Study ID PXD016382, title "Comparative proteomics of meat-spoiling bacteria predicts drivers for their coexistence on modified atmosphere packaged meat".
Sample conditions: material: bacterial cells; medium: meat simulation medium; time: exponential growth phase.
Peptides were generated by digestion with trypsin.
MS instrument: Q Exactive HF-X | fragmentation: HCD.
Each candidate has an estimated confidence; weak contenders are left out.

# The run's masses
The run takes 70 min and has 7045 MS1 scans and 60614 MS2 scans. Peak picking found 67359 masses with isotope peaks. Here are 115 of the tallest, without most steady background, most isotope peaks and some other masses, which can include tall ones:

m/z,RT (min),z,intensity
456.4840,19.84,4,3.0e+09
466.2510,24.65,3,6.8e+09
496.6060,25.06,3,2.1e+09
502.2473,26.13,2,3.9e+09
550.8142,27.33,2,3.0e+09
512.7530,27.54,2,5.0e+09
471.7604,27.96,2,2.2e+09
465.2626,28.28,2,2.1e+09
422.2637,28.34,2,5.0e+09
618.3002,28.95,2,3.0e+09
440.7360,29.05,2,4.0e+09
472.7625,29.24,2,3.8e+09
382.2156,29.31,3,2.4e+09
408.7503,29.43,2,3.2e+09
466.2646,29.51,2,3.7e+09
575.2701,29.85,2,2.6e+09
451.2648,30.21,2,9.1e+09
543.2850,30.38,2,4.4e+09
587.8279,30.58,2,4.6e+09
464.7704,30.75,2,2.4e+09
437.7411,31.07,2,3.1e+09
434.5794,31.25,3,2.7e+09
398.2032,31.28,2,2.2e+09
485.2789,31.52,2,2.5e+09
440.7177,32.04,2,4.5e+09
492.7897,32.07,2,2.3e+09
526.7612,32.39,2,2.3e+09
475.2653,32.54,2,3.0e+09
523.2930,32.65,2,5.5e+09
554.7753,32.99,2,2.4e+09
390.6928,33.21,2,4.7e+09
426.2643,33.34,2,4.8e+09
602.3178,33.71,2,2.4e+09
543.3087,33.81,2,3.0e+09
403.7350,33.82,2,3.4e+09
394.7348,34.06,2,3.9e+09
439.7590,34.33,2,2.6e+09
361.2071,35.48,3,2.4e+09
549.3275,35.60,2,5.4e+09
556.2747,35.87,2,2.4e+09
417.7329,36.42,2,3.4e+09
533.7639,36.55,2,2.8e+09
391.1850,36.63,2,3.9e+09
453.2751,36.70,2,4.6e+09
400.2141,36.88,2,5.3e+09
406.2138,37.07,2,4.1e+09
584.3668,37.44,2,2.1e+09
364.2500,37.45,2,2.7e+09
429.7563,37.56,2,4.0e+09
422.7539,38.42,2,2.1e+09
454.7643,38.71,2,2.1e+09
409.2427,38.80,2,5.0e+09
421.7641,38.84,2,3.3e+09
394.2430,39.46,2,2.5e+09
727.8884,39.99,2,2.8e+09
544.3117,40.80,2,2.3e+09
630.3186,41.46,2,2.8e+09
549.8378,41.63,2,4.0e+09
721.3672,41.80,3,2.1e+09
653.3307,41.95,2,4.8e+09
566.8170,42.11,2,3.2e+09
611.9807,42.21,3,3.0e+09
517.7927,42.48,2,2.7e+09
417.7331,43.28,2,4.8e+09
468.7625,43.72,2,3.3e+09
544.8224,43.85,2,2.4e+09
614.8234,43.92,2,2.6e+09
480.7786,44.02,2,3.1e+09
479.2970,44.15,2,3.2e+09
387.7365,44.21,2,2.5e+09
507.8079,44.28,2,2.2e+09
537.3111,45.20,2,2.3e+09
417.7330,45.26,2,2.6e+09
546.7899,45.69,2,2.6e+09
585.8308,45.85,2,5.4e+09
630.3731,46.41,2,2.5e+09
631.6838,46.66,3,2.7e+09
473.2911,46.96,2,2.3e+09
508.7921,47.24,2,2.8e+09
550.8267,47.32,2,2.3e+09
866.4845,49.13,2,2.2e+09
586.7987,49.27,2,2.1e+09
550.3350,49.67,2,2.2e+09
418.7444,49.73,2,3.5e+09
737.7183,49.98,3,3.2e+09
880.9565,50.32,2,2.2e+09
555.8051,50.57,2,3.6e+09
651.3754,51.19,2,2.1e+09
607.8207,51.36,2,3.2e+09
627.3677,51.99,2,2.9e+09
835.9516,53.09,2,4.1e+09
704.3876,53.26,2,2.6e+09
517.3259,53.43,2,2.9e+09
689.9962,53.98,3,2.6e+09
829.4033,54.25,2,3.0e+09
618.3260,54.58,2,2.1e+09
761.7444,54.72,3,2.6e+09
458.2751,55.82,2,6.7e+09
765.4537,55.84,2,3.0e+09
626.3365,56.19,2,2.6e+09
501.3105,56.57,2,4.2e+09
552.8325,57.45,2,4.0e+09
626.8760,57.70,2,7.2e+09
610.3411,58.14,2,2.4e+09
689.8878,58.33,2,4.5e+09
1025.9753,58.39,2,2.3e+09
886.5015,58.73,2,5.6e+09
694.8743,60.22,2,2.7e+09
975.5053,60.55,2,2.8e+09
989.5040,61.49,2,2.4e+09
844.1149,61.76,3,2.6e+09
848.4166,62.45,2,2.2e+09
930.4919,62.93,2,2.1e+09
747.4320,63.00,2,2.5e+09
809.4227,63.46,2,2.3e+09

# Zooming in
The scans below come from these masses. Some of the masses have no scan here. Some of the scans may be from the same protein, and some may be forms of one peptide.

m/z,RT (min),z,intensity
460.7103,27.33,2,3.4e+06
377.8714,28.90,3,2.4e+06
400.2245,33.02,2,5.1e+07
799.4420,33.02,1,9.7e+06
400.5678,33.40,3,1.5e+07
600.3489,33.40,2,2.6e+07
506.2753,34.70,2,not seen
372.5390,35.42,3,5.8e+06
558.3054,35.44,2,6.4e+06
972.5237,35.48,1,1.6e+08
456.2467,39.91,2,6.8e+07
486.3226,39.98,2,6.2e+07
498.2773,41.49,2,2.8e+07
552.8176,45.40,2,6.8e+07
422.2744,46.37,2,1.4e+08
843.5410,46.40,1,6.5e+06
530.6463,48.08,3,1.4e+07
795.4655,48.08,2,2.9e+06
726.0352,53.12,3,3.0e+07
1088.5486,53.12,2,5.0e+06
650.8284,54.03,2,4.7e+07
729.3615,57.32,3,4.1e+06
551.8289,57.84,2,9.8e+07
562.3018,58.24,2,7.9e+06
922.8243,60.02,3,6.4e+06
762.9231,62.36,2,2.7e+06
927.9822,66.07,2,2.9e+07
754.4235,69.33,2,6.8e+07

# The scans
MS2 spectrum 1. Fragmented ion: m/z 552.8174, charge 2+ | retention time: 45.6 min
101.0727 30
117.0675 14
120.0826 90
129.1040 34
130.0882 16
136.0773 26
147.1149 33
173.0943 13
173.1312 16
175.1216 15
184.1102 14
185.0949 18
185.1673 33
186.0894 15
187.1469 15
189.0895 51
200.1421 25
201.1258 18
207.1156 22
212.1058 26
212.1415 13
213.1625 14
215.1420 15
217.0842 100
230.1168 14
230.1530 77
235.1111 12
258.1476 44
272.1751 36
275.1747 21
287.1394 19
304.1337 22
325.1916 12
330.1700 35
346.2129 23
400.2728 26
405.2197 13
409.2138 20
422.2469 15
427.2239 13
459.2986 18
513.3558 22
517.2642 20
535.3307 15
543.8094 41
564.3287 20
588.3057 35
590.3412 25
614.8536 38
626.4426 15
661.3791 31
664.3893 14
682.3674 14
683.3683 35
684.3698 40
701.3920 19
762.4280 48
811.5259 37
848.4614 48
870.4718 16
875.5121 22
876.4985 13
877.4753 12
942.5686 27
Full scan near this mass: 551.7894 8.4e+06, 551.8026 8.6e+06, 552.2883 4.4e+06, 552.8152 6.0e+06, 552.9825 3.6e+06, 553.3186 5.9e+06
Shortlist:
- QTITAMLAQK - almost certain
Interpreted peaks: 147.1149: y(1) | 275.1747: y(2) | 346.2129: y(3) | 459.2986: y(4) | 590.3412: y(5) | 661.3791: y(6) | 762.4280: y(7) | 875.5121: y(8) | 230.1168: b(2) | 129.1040: y(1)-18 | 130.0882: y(1)-17 | 258.1476: y(2)-17 | 212.1058: b(2)-18 | 325.1916: b(3)-18 | 427.2239: b(4)-17 | 101.0727: a(1) | 543.8094: precursor-18^2
Further peaks fit a co-eluting peptide: SELVTGQMGQIIKPR/3 at m/z 552.98, with 175.1216: y(1) | 217.0842: b(2) | 272.1751: y(2) | 330.1700: b(3) | 400.2728: y(3) | 513.3558: y(4) | 626.4426: y(5) | 811.5259: y(7) | 942.5686: y(8)

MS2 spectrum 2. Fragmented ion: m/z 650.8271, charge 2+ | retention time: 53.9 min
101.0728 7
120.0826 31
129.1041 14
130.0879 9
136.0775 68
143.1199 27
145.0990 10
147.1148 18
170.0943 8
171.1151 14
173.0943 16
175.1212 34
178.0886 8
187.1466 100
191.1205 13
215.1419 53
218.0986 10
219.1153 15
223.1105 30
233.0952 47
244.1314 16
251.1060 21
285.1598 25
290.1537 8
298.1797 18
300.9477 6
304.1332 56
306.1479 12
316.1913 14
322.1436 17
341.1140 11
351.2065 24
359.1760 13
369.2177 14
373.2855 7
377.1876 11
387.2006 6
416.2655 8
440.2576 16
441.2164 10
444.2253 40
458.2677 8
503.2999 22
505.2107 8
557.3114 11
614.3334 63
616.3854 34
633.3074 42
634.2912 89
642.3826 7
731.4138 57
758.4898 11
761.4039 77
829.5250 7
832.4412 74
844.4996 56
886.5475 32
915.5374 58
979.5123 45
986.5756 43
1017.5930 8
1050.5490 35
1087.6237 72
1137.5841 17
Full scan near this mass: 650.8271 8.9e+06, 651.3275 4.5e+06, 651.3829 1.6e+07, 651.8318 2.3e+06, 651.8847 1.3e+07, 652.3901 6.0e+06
Shortlist:
- YSAFAFGLGPDR - almost certain
Interpreted peaks: 175.1212: y(1) | 387.2006: y(3) | 444.2253: y(4) | 557.3114: y(5) | 614.3334: y(6) | 761.4039: y(7) | 832.4412: y(8) | 979.5123: y(9) | 1050.5490: y(10) | 1137.5841: y(11) | 251.1060: b(2) | 322.1436: b(3) | 233.0952: b(2)-18 | 304.1332: b(3)-18 | 223.1105: a(2) | 290.1537: int AFA | 306.1479: int SAF | 377.1876: int SAFA | 120.0826: immonium F | 136.0775: immonium Y
Further peaks fit a co-eluting peptide: GINMGAANSILIK/2 at m/z 651.37, with 147.1148: y(1) | 171.1151: b(2) | 285.1598: b(3) | 373.2855: y(3) | 758.4898: y(7) | 829.5250: y(8) | 886.5475: y(9) | 1017.5930: y(10)

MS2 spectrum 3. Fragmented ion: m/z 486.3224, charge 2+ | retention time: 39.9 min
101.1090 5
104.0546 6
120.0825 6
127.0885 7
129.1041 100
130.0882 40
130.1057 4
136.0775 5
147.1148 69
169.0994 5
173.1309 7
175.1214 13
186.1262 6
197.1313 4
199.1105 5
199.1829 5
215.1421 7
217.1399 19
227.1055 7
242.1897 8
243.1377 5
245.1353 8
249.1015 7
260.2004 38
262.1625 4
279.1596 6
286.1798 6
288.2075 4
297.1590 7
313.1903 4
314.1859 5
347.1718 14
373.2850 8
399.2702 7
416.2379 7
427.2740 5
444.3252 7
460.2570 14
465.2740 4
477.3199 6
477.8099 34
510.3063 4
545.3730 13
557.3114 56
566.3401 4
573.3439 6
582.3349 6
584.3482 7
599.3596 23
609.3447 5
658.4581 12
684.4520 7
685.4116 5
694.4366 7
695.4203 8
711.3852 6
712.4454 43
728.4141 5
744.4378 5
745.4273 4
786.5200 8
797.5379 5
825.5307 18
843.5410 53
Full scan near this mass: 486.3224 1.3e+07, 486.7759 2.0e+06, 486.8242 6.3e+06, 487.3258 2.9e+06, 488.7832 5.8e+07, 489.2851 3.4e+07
Shortlist:
- KGQLTALLK - almost certain
Interpreted peaks: 147.1148: y(1) | 260.2004: y(2) | 373.2850: y(3) | 444.3252: y(4) | 545.3730: y(5) | 658.4581: y(6) | 786.5200: y(7) | 843.5410: y(8) | 186.1262: b(2) | 314.1859: b(3) | 427.2740: b(4) | 599.3596: b(6) | 712.4454: b(7) | 825.5307: b(8) | 129.1041: y(1)-18 | 130.0882: y(1)-17 | 242.1897: y(2)-18 | 169.0994: b(2)-17 | 297.1590: b(3)-17 | 510.3063: b(5)-18 | 582.3349: b(6)-17 | 694.4366: b(7)-18 | 695.4203: b(7)-17 | 101.1090: a(1) | 684.4520: a(7) | 797.5379: a(8) | 477.3199: precursor-18^2 | 477.8099: precursor-17^2 | 197.1313: int LT-18 | 215.1421: int LT | 286.1798: int LTA | 130.1057: y(1)-18 isotope

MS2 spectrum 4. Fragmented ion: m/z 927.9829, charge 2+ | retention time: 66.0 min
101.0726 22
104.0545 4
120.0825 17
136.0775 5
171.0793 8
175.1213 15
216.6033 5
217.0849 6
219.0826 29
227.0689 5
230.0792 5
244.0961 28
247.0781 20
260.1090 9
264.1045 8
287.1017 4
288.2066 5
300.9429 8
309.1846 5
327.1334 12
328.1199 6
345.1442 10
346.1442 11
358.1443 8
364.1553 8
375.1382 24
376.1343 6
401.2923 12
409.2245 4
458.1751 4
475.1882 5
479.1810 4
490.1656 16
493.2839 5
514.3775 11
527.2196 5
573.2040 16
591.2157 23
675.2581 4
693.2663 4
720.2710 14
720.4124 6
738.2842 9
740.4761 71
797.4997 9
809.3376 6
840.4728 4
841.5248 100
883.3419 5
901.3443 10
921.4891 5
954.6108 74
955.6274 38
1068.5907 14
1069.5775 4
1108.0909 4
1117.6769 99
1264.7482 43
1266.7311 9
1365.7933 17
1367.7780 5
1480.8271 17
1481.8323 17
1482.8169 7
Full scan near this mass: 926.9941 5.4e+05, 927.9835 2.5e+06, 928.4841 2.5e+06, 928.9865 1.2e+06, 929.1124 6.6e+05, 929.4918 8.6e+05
Shortlist:
- DMQDTFYITPEILLR - almost certain
Interpreted peaks: 175.1213: y(1) | 288.2066: y(2) | 401.2923: y(3) | 514.3775: y(4) | 740.4761: y(6) | 841.5248: y(7) | 954.6108: y(8) | 1117.6769: y(9) | 1264.7482: y(10) | 1365.7933: y(11) | 1480.8271: y(12) | 247.0781: b(2) | 375.1382: b(3) | 490.1656: b(4) | 591.2157: b(5) | 738.2842: b(6) | 901.3443: b(7) | 573.2040: b(5)-18 | 720.2710: b(6)-18 | 883.3419: b(7)-18 | 219.0826: a(2) | 217.0849: int DT | 244.0961: int QD | 260.1090: int MQ | 327.1334: int QDT-18 | 345.1442: int QDT | 346.1442: int DTF-18 | 364.1553: int DTF | 527.2196: int DTFY | 101.0726: immonium Q | 104.0545: immonium M | 120.0825: immonium F | 136.0775: immonium Y | 1481.8323: y(12) isotope

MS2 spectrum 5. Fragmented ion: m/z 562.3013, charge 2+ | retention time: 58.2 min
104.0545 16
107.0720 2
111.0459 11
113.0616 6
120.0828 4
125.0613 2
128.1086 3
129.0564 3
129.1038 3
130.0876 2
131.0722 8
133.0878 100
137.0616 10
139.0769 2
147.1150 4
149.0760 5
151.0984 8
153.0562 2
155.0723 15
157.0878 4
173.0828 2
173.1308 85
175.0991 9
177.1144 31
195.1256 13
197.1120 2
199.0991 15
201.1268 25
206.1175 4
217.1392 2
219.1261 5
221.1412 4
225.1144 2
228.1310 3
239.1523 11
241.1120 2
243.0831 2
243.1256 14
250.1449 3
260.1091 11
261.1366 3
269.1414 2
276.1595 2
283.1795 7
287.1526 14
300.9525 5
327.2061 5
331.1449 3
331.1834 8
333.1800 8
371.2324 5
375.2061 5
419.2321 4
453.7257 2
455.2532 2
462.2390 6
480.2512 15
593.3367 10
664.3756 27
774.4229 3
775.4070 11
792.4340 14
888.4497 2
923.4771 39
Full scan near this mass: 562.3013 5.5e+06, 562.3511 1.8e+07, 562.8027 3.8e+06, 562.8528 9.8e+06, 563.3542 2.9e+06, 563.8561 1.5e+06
Shortlist:
- SIMQALFGEK - almost certain
Interpreted peaks: 147.1150: y(1) | 276.1595: y(2) | 333.1800: y(3) | 480.2512: y(4) | 593.3367: y(5) | 664.3756: y(6) | 792.4340: y(7) | 923.4771: y(8) | 462.2390: y(8)^2 | 201.1268: b(2) | 129.1038: y(1)-18 | 130.0876: y(1)-17 | 774.4229: y(7)-18 | 775.4070: y(7)-17 | 453.7257: y(8)-17^2 | 173.1308: a(2) | 260.1091: int MQ | 331.1449: int MQA | 104.0545: immonium M | 120.0828: immonium F

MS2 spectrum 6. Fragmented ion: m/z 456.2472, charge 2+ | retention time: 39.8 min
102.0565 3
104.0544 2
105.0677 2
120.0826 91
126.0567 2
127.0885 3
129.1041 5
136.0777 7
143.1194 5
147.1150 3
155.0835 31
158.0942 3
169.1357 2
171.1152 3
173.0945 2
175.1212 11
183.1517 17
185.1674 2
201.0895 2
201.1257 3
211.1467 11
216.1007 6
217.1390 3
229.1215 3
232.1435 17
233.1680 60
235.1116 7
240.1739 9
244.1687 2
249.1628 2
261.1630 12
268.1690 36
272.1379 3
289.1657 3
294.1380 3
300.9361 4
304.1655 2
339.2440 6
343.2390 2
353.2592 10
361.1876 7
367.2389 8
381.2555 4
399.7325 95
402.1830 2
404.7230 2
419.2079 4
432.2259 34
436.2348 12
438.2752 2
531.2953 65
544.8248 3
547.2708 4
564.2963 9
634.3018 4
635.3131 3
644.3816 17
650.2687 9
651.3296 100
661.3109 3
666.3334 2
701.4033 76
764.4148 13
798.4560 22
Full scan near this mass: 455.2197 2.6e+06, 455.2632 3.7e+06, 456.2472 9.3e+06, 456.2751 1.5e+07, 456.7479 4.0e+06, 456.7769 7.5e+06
Shortlist:
- FLSQFNR - almost certain
Interpreted peaks: 175.1212: y(1) | 289.1657: y(2) | 436.2348: y(3) | 564.2963: y(4) | 651.3296: y(5) | 764.4148: y(6) | 261.1630: b(2) | 158.0942: y(1)-17 | 272.1379: y(2)-17 | 419.2079: y(3)-17 | 547.2708: y(4)-17 | 634.3018: y(5)-17 | 233.1680: a(2) | 120.0826: immonium F

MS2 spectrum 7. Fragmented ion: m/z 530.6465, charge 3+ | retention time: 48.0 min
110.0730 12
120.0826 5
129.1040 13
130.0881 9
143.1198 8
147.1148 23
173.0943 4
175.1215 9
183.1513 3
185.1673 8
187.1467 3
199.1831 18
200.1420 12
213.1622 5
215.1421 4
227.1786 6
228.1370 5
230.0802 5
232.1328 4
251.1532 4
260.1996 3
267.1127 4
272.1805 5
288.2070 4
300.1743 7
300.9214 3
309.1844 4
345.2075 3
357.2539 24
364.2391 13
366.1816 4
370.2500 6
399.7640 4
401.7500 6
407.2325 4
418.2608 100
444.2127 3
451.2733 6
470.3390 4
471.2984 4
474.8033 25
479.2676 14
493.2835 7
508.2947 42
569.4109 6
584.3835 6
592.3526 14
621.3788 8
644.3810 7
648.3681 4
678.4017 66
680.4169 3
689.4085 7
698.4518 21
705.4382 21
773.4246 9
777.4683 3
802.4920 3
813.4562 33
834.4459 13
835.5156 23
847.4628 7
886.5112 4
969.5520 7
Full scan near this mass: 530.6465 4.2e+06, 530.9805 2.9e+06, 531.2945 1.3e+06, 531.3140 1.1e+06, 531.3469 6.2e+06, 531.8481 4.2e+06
Shortlist:
- KLQTINDVGLGYIR - almost certain
Interpreted peaks: 175.1215: y(1) | 288.2070: y(2) | 451.2733: y(3) | 508.2947: y(4) | 621.3788: y(5) | 678.4017: y(6) | 777.4683: y(7) | 370.2500: b(3) | 471.2984: b(4) | 584.3835: b(5) | 813.4562: b(7) | 407.2325: b(7)^2 | 969.5520: b(9) | 680.4169: b(6)-18 | 228.1370: int GLG | 444.2127: int TIND

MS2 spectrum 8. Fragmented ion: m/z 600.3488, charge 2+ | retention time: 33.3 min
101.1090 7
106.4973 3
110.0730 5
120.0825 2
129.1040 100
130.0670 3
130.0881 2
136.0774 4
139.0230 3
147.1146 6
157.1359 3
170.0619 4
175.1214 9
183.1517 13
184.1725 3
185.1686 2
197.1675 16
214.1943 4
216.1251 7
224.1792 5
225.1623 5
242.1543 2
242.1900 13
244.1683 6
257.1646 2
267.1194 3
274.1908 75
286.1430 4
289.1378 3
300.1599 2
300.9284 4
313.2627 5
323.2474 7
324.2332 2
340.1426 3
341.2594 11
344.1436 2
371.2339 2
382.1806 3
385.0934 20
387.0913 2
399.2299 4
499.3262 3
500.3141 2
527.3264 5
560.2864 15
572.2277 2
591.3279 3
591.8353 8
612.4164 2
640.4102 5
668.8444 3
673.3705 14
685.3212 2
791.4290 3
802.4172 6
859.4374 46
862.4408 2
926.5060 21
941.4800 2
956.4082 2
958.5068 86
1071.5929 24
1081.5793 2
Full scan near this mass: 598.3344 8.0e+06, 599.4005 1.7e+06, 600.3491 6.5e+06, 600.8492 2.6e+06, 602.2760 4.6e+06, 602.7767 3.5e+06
Shortlist:
- KIVGEIGNDVR - almost certain
Interpreted peaks: 175.1214: y(1) | 274.1908: y(2) | 560.2864: y(5) | 673.3705: y(6) | 802.4172: y(7) | 859.4374: y(8) | 958.5068: y(9) | 1071.5929: y(10) | 242.1900: b(2) | 341.2594: b(3) | 527.3264: b(5) | 640.4102: b(6) | 926.5060: b(9) | 257.1646: y(2)-17 | 941.4800: y(9)-17 | 224.1792: b(2)-18 | 225.1623: b(2)-17 | 323.2474: b(3)-18 | 324.2332: b(3)-17 | 101.1090: a(1) | 214.1943: a(2) | 313.2627: a(3) | 612.4164: a(6) | 591.8353: precursor-17^2 | 286.1430: int VGE | 300.1599: int GEI | 399.2299: int IVGE

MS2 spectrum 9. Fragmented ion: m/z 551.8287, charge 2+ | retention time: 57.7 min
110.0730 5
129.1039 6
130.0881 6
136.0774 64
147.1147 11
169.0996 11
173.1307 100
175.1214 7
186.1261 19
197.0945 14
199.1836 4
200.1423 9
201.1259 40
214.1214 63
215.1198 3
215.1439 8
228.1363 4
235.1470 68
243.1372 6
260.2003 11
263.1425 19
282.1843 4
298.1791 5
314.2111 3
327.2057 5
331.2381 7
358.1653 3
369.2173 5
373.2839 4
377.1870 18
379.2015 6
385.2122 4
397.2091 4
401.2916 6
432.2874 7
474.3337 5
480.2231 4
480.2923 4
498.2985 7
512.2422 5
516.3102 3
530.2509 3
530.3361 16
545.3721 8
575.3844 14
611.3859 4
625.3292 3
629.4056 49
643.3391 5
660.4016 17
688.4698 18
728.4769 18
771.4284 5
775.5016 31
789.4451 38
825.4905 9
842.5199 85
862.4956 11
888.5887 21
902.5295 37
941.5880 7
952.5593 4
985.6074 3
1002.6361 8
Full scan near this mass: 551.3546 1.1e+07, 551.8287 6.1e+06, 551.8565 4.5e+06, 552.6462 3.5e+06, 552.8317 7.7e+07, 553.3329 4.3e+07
Shortlist:
- SLIEDLTALK - almost certain
Interpreted peaks: 147.1147: y(1) | 260.2003: y(2) | 331.2381: y(3) | 432.2874: y(4) | 545.3721: y(5) | 660.4016: y(6) | 789.4451: y(7) | 902.5295: y(8) | 201.1259: b(2) | 314.2111: b(3) | 129.1039: y(1)-18 | 130.0881: y(1)-17 | 771.4284: y(7)-18 | 173.1307: a(2) | 358.1653: int IED
Further peaks fit a co-eluting peptide: VNLSITTLLK/2 at m/z 551.36, with 214.1214: b(2) | 327.2057: b(3) | 373.2839: y(3) | 474.3337: y(4) | 575.3844: y(5) | 688.4698: y(6) | 775.5016: y(7) | 888.5887: y(8) | 1002.6361: y(9)

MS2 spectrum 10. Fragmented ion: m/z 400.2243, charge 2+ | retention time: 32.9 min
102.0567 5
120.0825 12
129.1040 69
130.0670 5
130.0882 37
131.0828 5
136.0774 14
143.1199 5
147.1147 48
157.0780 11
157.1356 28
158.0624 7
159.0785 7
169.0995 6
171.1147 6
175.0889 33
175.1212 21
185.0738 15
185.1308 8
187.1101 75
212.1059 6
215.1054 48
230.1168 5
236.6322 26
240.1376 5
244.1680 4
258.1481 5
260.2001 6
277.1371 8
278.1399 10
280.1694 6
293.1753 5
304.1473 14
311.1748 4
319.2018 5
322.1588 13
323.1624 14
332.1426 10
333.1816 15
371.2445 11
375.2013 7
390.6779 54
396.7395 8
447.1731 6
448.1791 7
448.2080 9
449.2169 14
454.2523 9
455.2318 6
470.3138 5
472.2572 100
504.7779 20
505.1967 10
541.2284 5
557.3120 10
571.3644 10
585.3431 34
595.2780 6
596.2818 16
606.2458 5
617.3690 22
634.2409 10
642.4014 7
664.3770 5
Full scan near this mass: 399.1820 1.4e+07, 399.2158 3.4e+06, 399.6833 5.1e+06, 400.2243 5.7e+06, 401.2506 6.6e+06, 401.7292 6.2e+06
Shortlist:
- DVLPAER - highly likely
Interpreted peaks: 175.1212: y(1) | 375.2013: y(3) | 472.2572: y(4) | 236.6322: y(4)^2 | 585.3431: y(5) | 293.1753: y(5)^2 | 215.1054: b(2) | 455.2318: y(4)-17 | 187.1101: a(2) | 102.0567: immonium E

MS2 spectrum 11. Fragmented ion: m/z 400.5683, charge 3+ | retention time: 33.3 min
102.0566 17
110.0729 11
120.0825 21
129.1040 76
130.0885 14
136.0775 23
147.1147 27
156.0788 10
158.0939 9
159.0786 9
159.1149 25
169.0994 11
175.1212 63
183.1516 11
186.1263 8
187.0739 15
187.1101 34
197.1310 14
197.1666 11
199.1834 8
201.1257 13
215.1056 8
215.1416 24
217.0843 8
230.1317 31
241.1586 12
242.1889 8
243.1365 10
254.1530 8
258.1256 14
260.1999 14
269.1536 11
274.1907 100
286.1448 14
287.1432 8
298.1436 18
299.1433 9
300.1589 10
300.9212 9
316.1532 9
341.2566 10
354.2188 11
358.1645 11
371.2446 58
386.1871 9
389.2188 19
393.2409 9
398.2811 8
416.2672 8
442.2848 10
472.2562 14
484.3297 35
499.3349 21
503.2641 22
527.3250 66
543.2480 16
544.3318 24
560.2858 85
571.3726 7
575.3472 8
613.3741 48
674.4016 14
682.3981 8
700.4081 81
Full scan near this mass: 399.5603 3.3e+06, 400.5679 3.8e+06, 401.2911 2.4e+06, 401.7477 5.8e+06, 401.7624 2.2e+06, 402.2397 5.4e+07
Same neutral mass as scan 8, at another charge and at about the same time. Recurring here: that scan's b(2), b(3), b(5), y(1), y(2) and y(5).
Shortlist:
- KIVGEIGNDVR - almost certain
Interpreted peaks: 175.1212: y(1) | 274.1907: y(2) | 389.2188: y(3) | 503.2641: y(4) | 560.2858: y(5) | 242.1889: b(2) | 341.2566: b(3) | 398.2811: b(4) | 527.3250: b(5) | 158.0939: y(1)-17 | 286.1448: int VGE | 300.1589: int GEI | 102.0566: immonium E

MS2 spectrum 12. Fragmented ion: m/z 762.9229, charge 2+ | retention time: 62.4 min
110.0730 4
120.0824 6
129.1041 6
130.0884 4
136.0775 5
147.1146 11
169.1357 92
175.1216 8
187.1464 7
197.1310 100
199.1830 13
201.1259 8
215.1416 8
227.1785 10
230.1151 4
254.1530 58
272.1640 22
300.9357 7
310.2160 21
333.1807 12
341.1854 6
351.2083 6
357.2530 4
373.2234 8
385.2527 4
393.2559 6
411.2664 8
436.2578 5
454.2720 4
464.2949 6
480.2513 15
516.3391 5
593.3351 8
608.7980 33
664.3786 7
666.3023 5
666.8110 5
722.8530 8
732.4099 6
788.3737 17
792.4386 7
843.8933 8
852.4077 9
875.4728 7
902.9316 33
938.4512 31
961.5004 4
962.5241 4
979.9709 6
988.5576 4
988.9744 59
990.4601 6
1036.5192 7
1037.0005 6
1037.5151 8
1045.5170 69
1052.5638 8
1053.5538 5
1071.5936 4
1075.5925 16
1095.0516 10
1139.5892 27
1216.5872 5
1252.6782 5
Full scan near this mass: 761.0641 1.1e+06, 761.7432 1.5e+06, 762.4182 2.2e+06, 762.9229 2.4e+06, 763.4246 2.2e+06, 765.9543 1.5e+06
Shortlist:
- GTLLSIM(ox)QALFGEK picked at isotope +1 - almost certain
Interpreted peaks: 147.1146: y(1) | 333.1807: y(3) | 480.2513: y(4) | 593.3351: y(5) | 664.3786: y(6) | 792.4386: y(7) | 1052.5638: y(9) | 1139.5892: y(10) | 1252.6782: y(11) | 272.1640: b(3) | 385.2527: b(4) | 732.4099: b(7) | 129.1041: y(1)-18 | 130.0884: y(1)-17 | 875.4728: y(8)-64 | 988.5576: y(9)-64 | 1075.5925: y(10)-64 | 254.1530: b(3)-18 | 454.2720: b(5)-18 | 357.2530: a(4) | 120.0824: immonium F

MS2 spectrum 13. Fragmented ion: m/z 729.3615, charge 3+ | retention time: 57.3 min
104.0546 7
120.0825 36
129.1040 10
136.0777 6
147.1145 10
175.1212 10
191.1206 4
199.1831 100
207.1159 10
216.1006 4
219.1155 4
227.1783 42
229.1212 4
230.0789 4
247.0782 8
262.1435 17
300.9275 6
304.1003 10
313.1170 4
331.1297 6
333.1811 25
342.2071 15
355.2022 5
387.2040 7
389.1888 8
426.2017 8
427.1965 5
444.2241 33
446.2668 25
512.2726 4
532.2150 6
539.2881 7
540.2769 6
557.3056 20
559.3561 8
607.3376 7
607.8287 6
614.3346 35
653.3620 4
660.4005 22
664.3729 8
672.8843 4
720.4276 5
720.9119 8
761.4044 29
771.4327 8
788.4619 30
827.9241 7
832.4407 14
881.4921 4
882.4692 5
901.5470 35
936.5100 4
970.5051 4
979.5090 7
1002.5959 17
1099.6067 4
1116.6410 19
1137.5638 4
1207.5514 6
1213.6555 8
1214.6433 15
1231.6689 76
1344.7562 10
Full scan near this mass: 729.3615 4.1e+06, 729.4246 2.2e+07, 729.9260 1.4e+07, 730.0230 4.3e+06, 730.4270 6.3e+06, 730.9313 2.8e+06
Compared with scan 2, the neutral mass is about 885.42 Da heavier. The peaks in common include that scan's y(1), y(3), y(4), y(5), y(6), y(7), y(8) and y(9). Moved by the same mass: that scan's b(3) to 1207.5514 (b(11) here).
Shortlist:
- MDGIDPEKYSAFAFGLGPDR - highly likely
Interpreted peaks: 175.1212: y(1) | 387.2040: y(3) | 444.2241: y(4) | 557.3056: y(5) | 614.3346: y(6) | 761.4044: y(7) | 832.4407: y(8) | 979.5090: y(9) | 827.9241: y(15)^2 | 247.0782: b(2) | 304.1003: b(3) | 532.2150: b(5) | 1207.5514: b(11) | 427.1965: y(4)-17 | 355.2022: int PEK | 104.0546: immonium M | 120.0825: immonium F | 136.0777: immonium Y
Further peaks fit a co-eluting peptide: ILDNTLQTILADK/2 at m/z 729.43, with 147.1145: y(1) | 227.1783: b(2) | 262.1435: y(2) | 333.1811: y(3) | 342.2071: b(3) | 446.2668: y(4) | 559.3561: y(5) | 660.4005: y(6) | 788.4619: y(7) | 901.5470: y(8) | 1002.5959: y(9) | 1116.6410: y(10) | 1231.6689: y(11) | 1344.7562: y(12)

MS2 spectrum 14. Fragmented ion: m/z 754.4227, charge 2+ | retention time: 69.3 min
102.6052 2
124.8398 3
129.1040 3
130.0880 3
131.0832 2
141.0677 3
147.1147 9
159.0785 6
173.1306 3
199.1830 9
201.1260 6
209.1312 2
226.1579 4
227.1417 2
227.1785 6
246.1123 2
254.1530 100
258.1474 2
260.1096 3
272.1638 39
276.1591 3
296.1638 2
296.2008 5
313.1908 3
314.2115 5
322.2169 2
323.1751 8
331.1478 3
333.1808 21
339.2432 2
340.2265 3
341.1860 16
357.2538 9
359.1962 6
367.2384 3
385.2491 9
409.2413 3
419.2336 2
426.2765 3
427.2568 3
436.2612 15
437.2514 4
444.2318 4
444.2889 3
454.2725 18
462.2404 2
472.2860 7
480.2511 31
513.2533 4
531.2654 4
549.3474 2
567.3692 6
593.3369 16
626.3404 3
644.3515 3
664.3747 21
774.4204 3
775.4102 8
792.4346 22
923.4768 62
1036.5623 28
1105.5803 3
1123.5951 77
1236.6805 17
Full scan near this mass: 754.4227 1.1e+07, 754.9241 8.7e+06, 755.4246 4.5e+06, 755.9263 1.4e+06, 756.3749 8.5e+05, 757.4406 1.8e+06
Relative to scan 5, this peptide measures about 384.24 Da heavier. The peaks in common include scan 5's y(2), y(3), y(4), y(5), y(6), y(7), y(8) and y(8)^2.
Shortlist:
- GTLLSIMQALFGEK - almost certain
Interpreted peaks: 147.1147: y(1) | 276.1591: y(2) | 333.1808: y(3) | 480.2511: y(4) | 593.3369: y(5) | 664.3747: y(6) | 792.4346: y(7) | 923.4768: y(8) | 462.2404: y(8)^2 | 1036.5623: y(9) | 1123.5951: y(10) | 1236.6805: y(11) | 159.0785: b(2) | 272.1638: b(3) | 385.2491: b(4) | 472.2860: b(5) | 129.1040: y(1)-18 | 130.0880: y(1)-17 | 258.1474: y(2)-18 | 774.4204: y(7)-18 | 775.4102: y(7)-17 | 1105.5803: y(10)-18 | 141.0677: b(2)-18 | 254.1530: b(3)-18 | 367.2384: b(4)-18 | 454.2725: b(5)-18 | 131.0832: a(2) | 357.2538: a(4) | 444.2889: a(5) | 173.1306: int LS-28 | 199.1830: int LL-28 | 201.1260: int LS | 227.1785: int LL | 260.1096: int MQ | 296.2008: int LLS-18 | 313.1908: int QAL | 314.2115: int LLS | 331.1478: int MQA | 444.2318: int IMQA

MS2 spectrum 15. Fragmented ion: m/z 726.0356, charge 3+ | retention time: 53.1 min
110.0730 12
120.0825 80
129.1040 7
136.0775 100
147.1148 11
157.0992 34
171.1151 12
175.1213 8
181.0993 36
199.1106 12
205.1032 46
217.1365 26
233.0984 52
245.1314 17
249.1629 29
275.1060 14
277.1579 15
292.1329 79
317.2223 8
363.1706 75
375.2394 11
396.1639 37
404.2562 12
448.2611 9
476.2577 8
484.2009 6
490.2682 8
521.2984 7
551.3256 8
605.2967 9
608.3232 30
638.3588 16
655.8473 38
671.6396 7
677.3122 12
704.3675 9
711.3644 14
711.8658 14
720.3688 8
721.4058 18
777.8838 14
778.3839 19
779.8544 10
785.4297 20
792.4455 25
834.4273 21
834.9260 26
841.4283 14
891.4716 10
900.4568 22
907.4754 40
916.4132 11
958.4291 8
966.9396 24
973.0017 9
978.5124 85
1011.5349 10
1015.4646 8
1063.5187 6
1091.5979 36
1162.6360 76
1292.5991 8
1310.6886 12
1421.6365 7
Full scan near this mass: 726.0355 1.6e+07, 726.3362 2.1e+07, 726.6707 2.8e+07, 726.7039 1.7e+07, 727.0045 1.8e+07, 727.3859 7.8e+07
Shortlist:
- TMYILDEPTTGLHVDDISR - almost certain
Interpreted peaks: 175.1213: y(1) | 375.2394: y(3) | 490.2682: y(4) | 605.2967: y(5) | 704.3675: y(6) | 841.4283: y(7) | 1011.5349: y(9) | 1310.6886: y(12) | 655.8473: y(12)^2 | 720.3688: y(13)^2 | 777.8838: y(14)^2 | 834.4273: y(15)^2 | 233.0984: b(2) | 396.1639: b(3) | 711.3644: y(13)-18^2 | 205.1032: a(2) | 110.0730: immonium H | 136.0775: immonium Y | 711.8658: y(13)-18^2 isotope | 778.3839: y(14)^2 isotope | 834.9260: y(15)^2 isotope

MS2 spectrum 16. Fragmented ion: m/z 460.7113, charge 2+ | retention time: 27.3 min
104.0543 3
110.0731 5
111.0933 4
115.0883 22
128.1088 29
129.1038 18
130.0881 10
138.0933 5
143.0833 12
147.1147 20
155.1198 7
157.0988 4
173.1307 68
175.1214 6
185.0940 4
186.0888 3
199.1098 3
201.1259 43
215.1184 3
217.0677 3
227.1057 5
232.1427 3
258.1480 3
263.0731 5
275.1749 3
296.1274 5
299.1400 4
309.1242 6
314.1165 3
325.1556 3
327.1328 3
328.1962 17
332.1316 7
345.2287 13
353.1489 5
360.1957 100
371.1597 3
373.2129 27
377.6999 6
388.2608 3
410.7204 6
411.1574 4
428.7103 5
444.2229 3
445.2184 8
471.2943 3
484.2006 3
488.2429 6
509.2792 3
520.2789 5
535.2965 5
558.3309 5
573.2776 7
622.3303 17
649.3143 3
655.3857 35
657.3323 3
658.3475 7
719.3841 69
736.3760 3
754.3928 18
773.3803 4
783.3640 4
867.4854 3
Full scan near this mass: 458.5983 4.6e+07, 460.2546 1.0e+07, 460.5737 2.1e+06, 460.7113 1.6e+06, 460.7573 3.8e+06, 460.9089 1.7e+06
Shortlist:
- M(ox)DGIDPEK - highly likely
Interpreted peaks: 147.1147: y(1) | 373.2129: y(3) | 488.2429: y(4) | 658.3475: y(6) | 773.3803: y(7) | 263.0731: b(2) | 129.1038: y(1)-18 | 130.0881: y(1)-17 | 258.1480: y(2)-18 | 428.7103: precursor-64^2 | 104.0543: immonium M
Further peaks fit a co-eluting peptide: VTPSM(ox)LQK/2 at m/z 460.25, with 201.1259: b(2) | 275.1749: y(2) | 388.2608: y(3) | 535.2965: y(4) | 622.3303: y(5) | 719.3841: y(6)

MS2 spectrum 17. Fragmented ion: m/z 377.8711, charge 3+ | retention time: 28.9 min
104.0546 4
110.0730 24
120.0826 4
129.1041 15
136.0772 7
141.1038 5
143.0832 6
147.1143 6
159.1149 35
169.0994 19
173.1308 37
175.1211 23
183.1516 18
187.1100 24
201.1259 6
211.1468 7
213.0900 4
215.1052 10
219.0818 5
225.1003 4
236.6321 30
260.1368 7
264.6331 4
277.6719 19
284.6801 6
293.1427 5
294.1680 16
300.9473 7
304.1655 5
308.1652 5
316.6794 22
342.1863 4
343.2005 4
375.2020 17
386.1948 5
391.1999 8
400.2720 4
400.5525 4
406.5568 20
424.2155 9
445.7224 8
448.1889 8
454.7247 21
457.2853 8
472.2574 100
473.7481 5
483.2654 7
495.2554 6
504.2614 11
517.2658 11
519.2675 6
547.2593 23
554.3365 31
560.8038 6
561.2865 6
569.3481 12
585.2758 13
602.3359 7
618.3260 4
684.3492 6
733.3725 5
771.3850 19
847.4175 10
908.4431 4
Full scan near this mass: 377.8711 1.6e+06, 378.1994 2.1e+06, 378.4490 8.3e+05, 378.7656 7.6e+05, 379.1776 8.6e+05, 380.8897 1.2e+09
Relative to scan 10, this peptide measures about 332.16 Da heavier. The peaks in common include scan 10's y(1), y(3), y(4) and y(4)^2. Moved by the same mass: that scan's b(2) to 547.2593 (b(5) here).
Shortlist:
- GM(ox)KDVLPAER - almost certain
Interpreted peaks: 175.1211: y(1) | 304.1655: y(2) | 375.2020: y(3) | 472.2574: y(4) | 236.6321: y(4)^2 | 448.1889: b(4) | 547.2593: b(5) | 483.2654: b(5)-64 | 519.2675: a(5) | 343.2005: int KDV | 104.0546: immonium M
Further peaks fit a co-eluting peptide: VSVNMSDKPR/3 at m/z 378.20, with 187.1100: b(2) | 400.2720: y(3) | 602.3359: y(5) | 733.3725: y(6) | 847.4175: y(7)

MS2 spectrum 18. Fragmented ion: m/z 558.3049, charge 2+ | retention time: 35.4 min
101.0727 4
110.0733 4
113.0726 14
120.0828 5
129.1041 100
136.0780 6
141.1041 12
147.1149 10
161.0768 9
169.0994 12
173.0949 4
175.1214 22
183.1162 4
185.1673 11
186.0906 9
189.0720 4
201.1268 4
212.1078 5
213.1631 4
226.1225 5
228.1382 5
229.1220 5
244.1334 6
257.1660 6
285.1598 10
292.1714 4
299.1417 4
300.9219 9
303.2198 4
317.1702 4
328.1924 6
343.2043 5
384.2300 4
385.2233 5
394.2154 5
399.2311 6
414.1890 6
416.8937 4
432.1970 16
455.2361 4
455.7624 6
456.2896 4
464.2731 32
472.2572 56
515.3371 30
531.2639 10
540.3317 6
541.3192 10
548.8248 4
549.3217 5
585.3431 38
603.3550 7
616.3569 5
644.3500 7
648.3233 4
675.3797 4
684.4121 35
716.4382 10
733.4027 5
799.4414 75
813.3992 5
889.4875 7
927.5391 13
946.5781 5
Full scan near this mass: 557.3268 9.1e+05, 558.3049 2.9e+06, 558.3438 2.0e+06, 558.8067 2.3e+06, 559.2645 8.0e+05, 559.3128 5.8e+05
Compared with scan 17, the neutral mass is about 16.00 Da lighter. Shared peaks include that scan's y(1) and y(4). Shifted by that mass: that scan's b(4) to 432.1970, b(5) to 531.2639.
Shortlist:
- GMKDVLPAER - almost certain
Interpreted peaks: 175.1214: y(1) | 472.2572: y(4) | 585.3431: y(5) | 684.4121: y(6) | 799.4414: y(7) | 927.5391: y(8) | 464.2731: y(8)^2 | 189.0720: b(2) | 317.1702: b(3) | 432.1970: b(4) | 531.2639: b(5) | 644.3500: b(6) | 455.2361: y(4)-17 | 455.7624: y(8)-17^2 | 414.1890: b(4)-18 | 161.0768: a(2) | 616.3569: a(6) | 141.1041: int PA-28 | 169.0994: int PA | 185.1673: int VL-28 | 213.1631: int VL | 244.1334: int KD | 328.1924: int DVL | 343.2043: int KDV | 456.2896: int KDVL

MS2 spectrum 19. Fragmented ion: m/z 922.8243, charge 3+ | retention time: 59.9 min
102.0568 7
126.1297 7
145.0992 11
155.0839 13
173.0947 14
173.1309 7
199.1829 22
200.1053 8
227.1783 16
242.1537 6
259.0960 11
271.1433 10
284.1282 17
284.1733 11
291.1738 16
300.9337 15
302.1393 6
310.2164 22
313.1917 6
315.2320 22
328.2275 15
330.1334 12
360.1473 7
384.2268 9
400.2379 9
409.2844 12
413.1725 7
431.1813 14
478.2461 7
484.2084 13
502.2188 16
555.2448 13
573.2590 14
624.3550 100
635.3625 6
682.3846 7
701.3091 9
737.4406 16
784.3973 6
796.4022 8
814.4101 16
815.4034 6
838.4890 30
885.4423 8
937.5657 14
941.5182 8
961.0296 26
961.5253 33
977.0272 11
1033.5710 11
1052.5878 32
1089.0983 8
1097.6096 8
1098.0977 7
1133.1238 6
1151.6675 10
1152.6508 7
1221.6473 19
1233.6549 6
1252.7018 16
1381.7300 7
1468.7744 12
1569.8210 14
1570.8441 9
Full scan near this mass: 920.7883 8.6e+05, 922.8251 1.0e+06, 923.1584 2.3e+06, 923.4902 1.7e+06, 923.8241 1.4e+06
Shortlist:
- ATEEAAQLAAQLTSETVDVTLPGSVHK - almost certain
Interpreted peaks: 284.1733: y(2) | 624.3550: y(6) | 737.4406: y(7) | 838.4890: y(8) | 937.5657: y(9) | 1052.5878: y(10) | 1151.6675: y(11) | 1252.7018: y(12) | 1381.7300: y(13) | 1468.7744: y(14) | 1569.8210: y(15) | 941.5182: y(18)^2 | 977.0272: y(19)^2 | 1033.5710: y(20)^2 | 1097.6096: y(21)^2 | 1133.1238: y(22)^2 | 173.0947: b(2) | 302.1393: b(3) | 431.1813: b(4) | 502.2188: b(5) | 573.2590: b(6) | 701.3091: b(7) | 814.4101: b(8) | 885.4423: b(9) | 682.3846: y(13)-18^2 | 1089.0983: y(21)-17^2 | 155.0839: b(2)-18 | 284.1282: b(3)-18 | 413.1725: b(4)-18 | 484.2084: b(5)-18 | 555.2448: b(6)-18 | 796.4022: b(8)-18 | 145.0992: a(2) | 200.1053: int AQ | 242.1537: int QL | 259.0960: int EE | 271.1433: int AAQ | 313.1917: int AQL | 330.1334: int EEA | 360.1473: int TEE | 384.2268: int AAQL | 478.2461: int PGSVH | 102.0568: immonium E

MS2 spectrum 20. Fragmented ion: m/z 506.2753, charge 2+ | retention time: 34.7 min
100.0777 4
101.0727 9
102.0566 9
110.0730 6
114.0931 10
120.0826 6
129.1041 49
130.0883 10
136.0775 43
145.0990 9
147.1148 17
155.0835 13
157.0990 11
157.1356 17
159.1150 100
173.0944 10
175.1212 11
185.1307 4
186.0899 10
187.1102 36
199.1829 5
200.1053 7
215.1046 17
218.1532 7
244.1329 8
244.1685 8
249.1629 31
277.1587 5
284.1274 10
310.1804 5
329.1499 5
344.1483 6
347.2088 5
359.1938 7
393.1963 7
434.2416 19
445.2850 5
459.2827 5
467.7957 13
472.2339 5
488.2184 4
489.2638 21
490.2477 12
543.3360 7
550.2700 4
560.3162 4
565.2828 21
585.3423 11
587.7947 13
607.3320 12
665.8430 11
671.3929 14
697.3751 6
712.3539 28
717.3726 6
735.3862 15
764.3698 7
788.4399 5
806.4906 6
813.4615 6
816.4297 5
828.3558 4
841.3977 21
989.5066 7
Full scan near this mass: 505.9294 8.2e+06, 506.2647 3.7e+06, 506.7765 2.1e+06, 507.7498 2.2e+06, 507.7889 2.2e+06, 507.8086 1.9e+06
Shortlist:
- YLQTIM(ox)AR - highly likely
Interpreted peaks: 175.1212: y(1) | 393.1963: y(3) | 607.3320: y(5) | 735.3862: y(6) | 277.1587: b(2) | 543.3360: y(5)-64 | 671.3929: y(6)-64 | 359.1938: y(6)-18^2 | 249.1629: a(2) | 101.0727: immonium Q | 136.0775: immonium Y

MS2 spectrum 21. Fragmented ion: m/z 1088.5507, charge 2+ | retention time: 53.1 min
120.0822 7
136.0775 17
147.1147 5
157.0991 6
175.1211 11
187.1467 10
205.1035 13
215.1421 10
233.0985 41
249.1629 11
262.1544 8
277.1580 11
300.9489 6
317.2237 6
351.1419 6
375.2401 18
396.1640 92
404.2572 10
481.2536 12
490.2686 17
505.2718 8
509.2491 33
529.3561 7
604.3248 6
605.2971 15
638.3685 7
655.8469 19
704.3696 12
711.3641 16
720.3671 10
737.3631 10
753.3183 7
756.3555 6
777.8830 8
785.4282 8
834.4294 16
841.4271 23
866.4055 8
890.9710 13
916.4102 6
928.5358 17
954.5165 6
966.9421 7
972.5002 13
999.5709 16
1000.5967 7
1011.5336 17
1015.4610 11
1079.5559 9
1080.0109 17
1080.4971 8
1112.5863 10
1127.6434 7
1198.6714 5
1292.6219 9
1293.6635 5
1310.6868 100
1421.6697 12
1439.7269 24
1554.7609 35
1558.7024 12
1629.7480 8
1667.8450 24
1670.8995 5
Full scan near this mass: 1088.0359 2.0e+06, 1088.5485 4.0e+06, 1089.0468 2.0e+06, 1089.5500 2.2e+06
Same neutral mass as scan 15, at another charge and at about the same time. Shared peaks include scan 15's y(6), y(7), y(9), y(12), y(12)^2, y(13)^2, y(14)^2 and y(15)^2.
Shortlist:
- TMYILDEPTTGLHVDDISR - almost certain
Interpreted peaks: 175.1211: y(1) | 262.1544: y(2) | 375.2401: y(3) | 490.2686: y(4) | 605.2971: y(5) | 704.3696: y(6) | 841.4271: y(7) | 954.5165: y(8) | 1011.5336: y(9) | 1112.5863: y(10) | 1310.6868: y(12) | 655.8469: y(12)^2 | 1439.7269: y(13) | 720.3671: y(13)^2 | 1554.7609: y(14) | 777.8830: y(14)^2 | 1667.8450: y(15) | 834.4294: y(15)^2 | 890.9710: y(16)^2 | 972.5002: y(17)^2 | 233.0985: b(2) | 396.1640: b(3) | 509.2491: b(4) | 737.3631: b(6) | 866.4055: b(7) | 1293.6635: y(12)-17 | 711.3641: y(13)-18^2 | 604.3248: b(5)-18 | 205.1035: a(2) | 481.2536: a(4) | 249.1629: int YI-28 | 277.1580: int YI | 505.2718: int YILD | 136.0775: immonium Y

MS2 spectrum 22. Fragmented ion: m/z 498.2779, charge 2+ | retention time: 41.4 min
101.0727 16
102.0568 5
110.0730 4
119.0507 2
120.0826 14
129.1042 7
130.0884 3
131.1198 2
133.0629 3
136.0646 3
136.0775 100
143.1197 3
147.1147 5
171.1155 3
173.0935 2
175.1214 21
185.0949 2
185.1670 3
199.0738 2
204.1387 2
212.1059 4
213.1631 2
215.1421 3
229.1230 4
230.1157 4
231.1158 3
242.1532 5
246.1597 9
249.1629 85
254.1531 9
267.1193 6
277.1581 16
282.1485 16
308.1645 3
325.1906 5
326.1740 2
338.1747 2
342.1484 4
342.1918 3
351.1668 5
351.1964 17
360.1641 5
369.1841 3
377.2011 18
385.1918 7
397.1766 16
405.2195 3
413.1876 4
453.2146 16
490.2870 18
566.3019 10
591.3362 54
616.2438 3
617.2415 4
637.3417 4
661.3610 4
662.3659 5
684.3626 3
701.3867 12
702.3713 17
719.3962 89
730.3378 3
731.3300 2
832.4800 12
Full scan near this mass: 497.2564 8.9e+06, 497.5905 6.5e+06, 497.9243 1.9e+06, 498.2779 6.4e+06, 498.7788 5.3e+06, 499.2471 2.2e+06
Relative to scan 20, the neutral mass is about 15.99 Da lighter. Recurring here: scan 20's b(2) and y(1). Shifted by that mass: that scan's y(3) to 377.2011, y(5) to 591.3362, y(6) to 719.3962.
Shortlist:
- YLQTIMAR - almost certain
Interpreted peaks: 175.1214: y(1) | 246.1597: y(2) | 377.2011: y(3) | 490.2870: y(4) | 591.3362: y(5) | 719.3962: y(6) | 832.4800: y(7) | 277.1581: b(2) | 405.2195: b(3) | 701.3867: y(6)-18 | 702.3713: y(6)-17 | 351.1964: y(6)-18^2 | 249.1629: a(2) | 212.1059: int QT-18 | 215.1421: int TI | 230.1157: int QT | 242.1532: int LQ | 101.0727: immonium Q | 136.0775: immonium Y

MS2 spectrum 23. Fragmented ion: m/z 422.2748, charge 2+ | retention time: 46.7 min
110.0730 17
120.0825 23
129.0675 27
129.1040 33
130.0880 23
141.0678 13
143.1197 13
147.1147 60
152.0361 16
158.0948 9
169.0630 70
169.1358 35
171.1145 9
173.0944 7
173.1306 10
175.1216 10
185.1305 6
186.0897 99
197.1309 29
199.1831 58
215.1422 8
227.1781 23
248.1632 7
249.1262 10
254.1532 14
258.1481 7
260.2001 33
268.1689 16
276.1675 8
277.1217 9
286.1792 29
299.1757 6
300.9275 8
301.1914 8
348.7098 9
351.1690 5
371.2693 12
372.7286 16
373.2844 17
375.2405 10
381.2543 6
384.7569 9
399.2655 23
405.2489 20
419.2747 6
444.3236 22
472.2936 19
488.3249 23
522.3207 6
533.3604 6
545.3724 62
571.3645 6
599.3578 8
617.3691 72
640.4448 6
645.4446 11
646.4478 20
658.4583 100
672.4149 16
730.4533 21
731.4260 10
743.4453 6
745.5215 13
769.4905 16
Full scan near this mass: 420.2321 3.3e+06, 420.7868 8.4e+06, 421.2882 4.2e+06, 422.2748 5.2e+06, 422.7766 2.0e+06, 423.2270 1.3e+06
Relative to scan 3, the neutral mass is about 128.10 Da lighter. Recurring here: that scan's y(1), y(2), y(3), y(4), y(5) and y(6). Moved by the same mass: that scan's b(3) to 186.0897 (b(2) here), b(4) to 299.1757 (b(3) here).
Shortlist:
- GQLTALLK - highly likely
Interpreted peaks: 147.1147: y(1) | 260.2001: y(2) | 373.2844: y(3) | 444.3236: y(4) | 545.3724: y(5) | 658.4583: y(6) | 186.0897: b(2) | 299.1757: b(3) | 129.1040: y(1)-18 | 130.0880: y(1)-17 | 640.4448: y(6)-18 | 769.4905: y(7)-17 | 384.7569: y(7)-18^2 | 169.0630: b(2)-17 | 158.0948: a(2) | 268.1689: int LTA-18 | 286.1792: int LTA | 399.2655: int LTAL

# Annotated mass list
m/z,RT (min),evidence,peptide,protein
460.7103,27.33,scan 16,M(ox)DGIDPEK,pheS
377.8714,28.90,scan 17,GM(ox)KDVLPAER,pheS
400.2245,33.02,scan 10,DVLPAER,pheS
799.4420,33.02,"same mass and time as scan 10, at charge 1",DVLPAER,pheS
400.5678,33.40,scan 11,KIVGEIGNDVR,pheS
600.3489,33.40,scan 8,KIVGEIGNDVR,pheS
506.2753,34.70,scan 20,YLQTIM(ox)AR,uvrA
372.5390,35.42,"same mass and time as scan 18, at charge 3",GMKDVLPAER,pheS
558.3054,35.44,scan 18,GMKDVLPAER,pheS
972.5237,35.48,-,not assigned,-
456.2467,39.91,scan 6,FLSQFNR,pheS
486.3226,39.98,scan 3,KGQLTALLK,pheS
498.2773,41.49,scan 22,YLQTIMAR,uvrA
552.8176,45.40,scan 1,QTITAMLAQK,pheS
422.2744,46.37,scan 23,GQLTALLK,pheS
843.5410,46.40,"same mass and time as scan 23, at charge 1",GQLTALLK,pheS
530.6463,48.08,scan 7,KLQTINDVGLGYIR,uvrA
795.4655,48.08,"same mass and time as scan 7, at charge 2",KLQTINDVGLGYIR,uvrA
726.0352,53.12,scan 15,TMYILDEPTTGLHVDDISR,uvrA
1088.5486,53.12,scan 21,TMYILDEPTTGLHVDDISR,uvrA
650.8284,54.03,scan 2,YSAFAFGLGPDR,pheS
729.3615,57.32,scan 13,MDGIDPEKYSAFAFGLGPDR,pheS
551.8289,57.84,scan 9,SLIEDLTALK,pheS
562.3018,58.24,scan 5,SIMQALFGEK,pheS
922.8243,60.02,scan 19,ATEEAAQLAAQLTSETVDVTLPGSVHK,pheS
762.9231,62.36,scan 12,GTLLSIM(ox)QALFGEK picked at isotope +1,pheS
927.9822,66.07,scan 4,DMQDTFYITPEILLR,pheS
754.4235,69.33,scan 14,GTLLSIMQALFGEK,pheS

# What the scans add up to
- Scans 1, 2, 3, 4, 5, 6, 8, 9, 10, 11, 12, 13, 14, 16, 17, 18, 19 and 23: 15 peptides of Phenylalanine--tRNA ligase alpha subunit (pheS, A0ABP2B6P2). These scans cover residues 2-11, 36-75, 77-103, 158-172, 234-247, 300-319 and 340-346 of its 349 residues.
- Scans 7, 15, 20, 21 and 22: 3 peptides of UvrABC system protein A (uvrA, A0A9Q3SZ75). These scans cover residues 814-827, 857-875 and 940-947 of its 956 residues.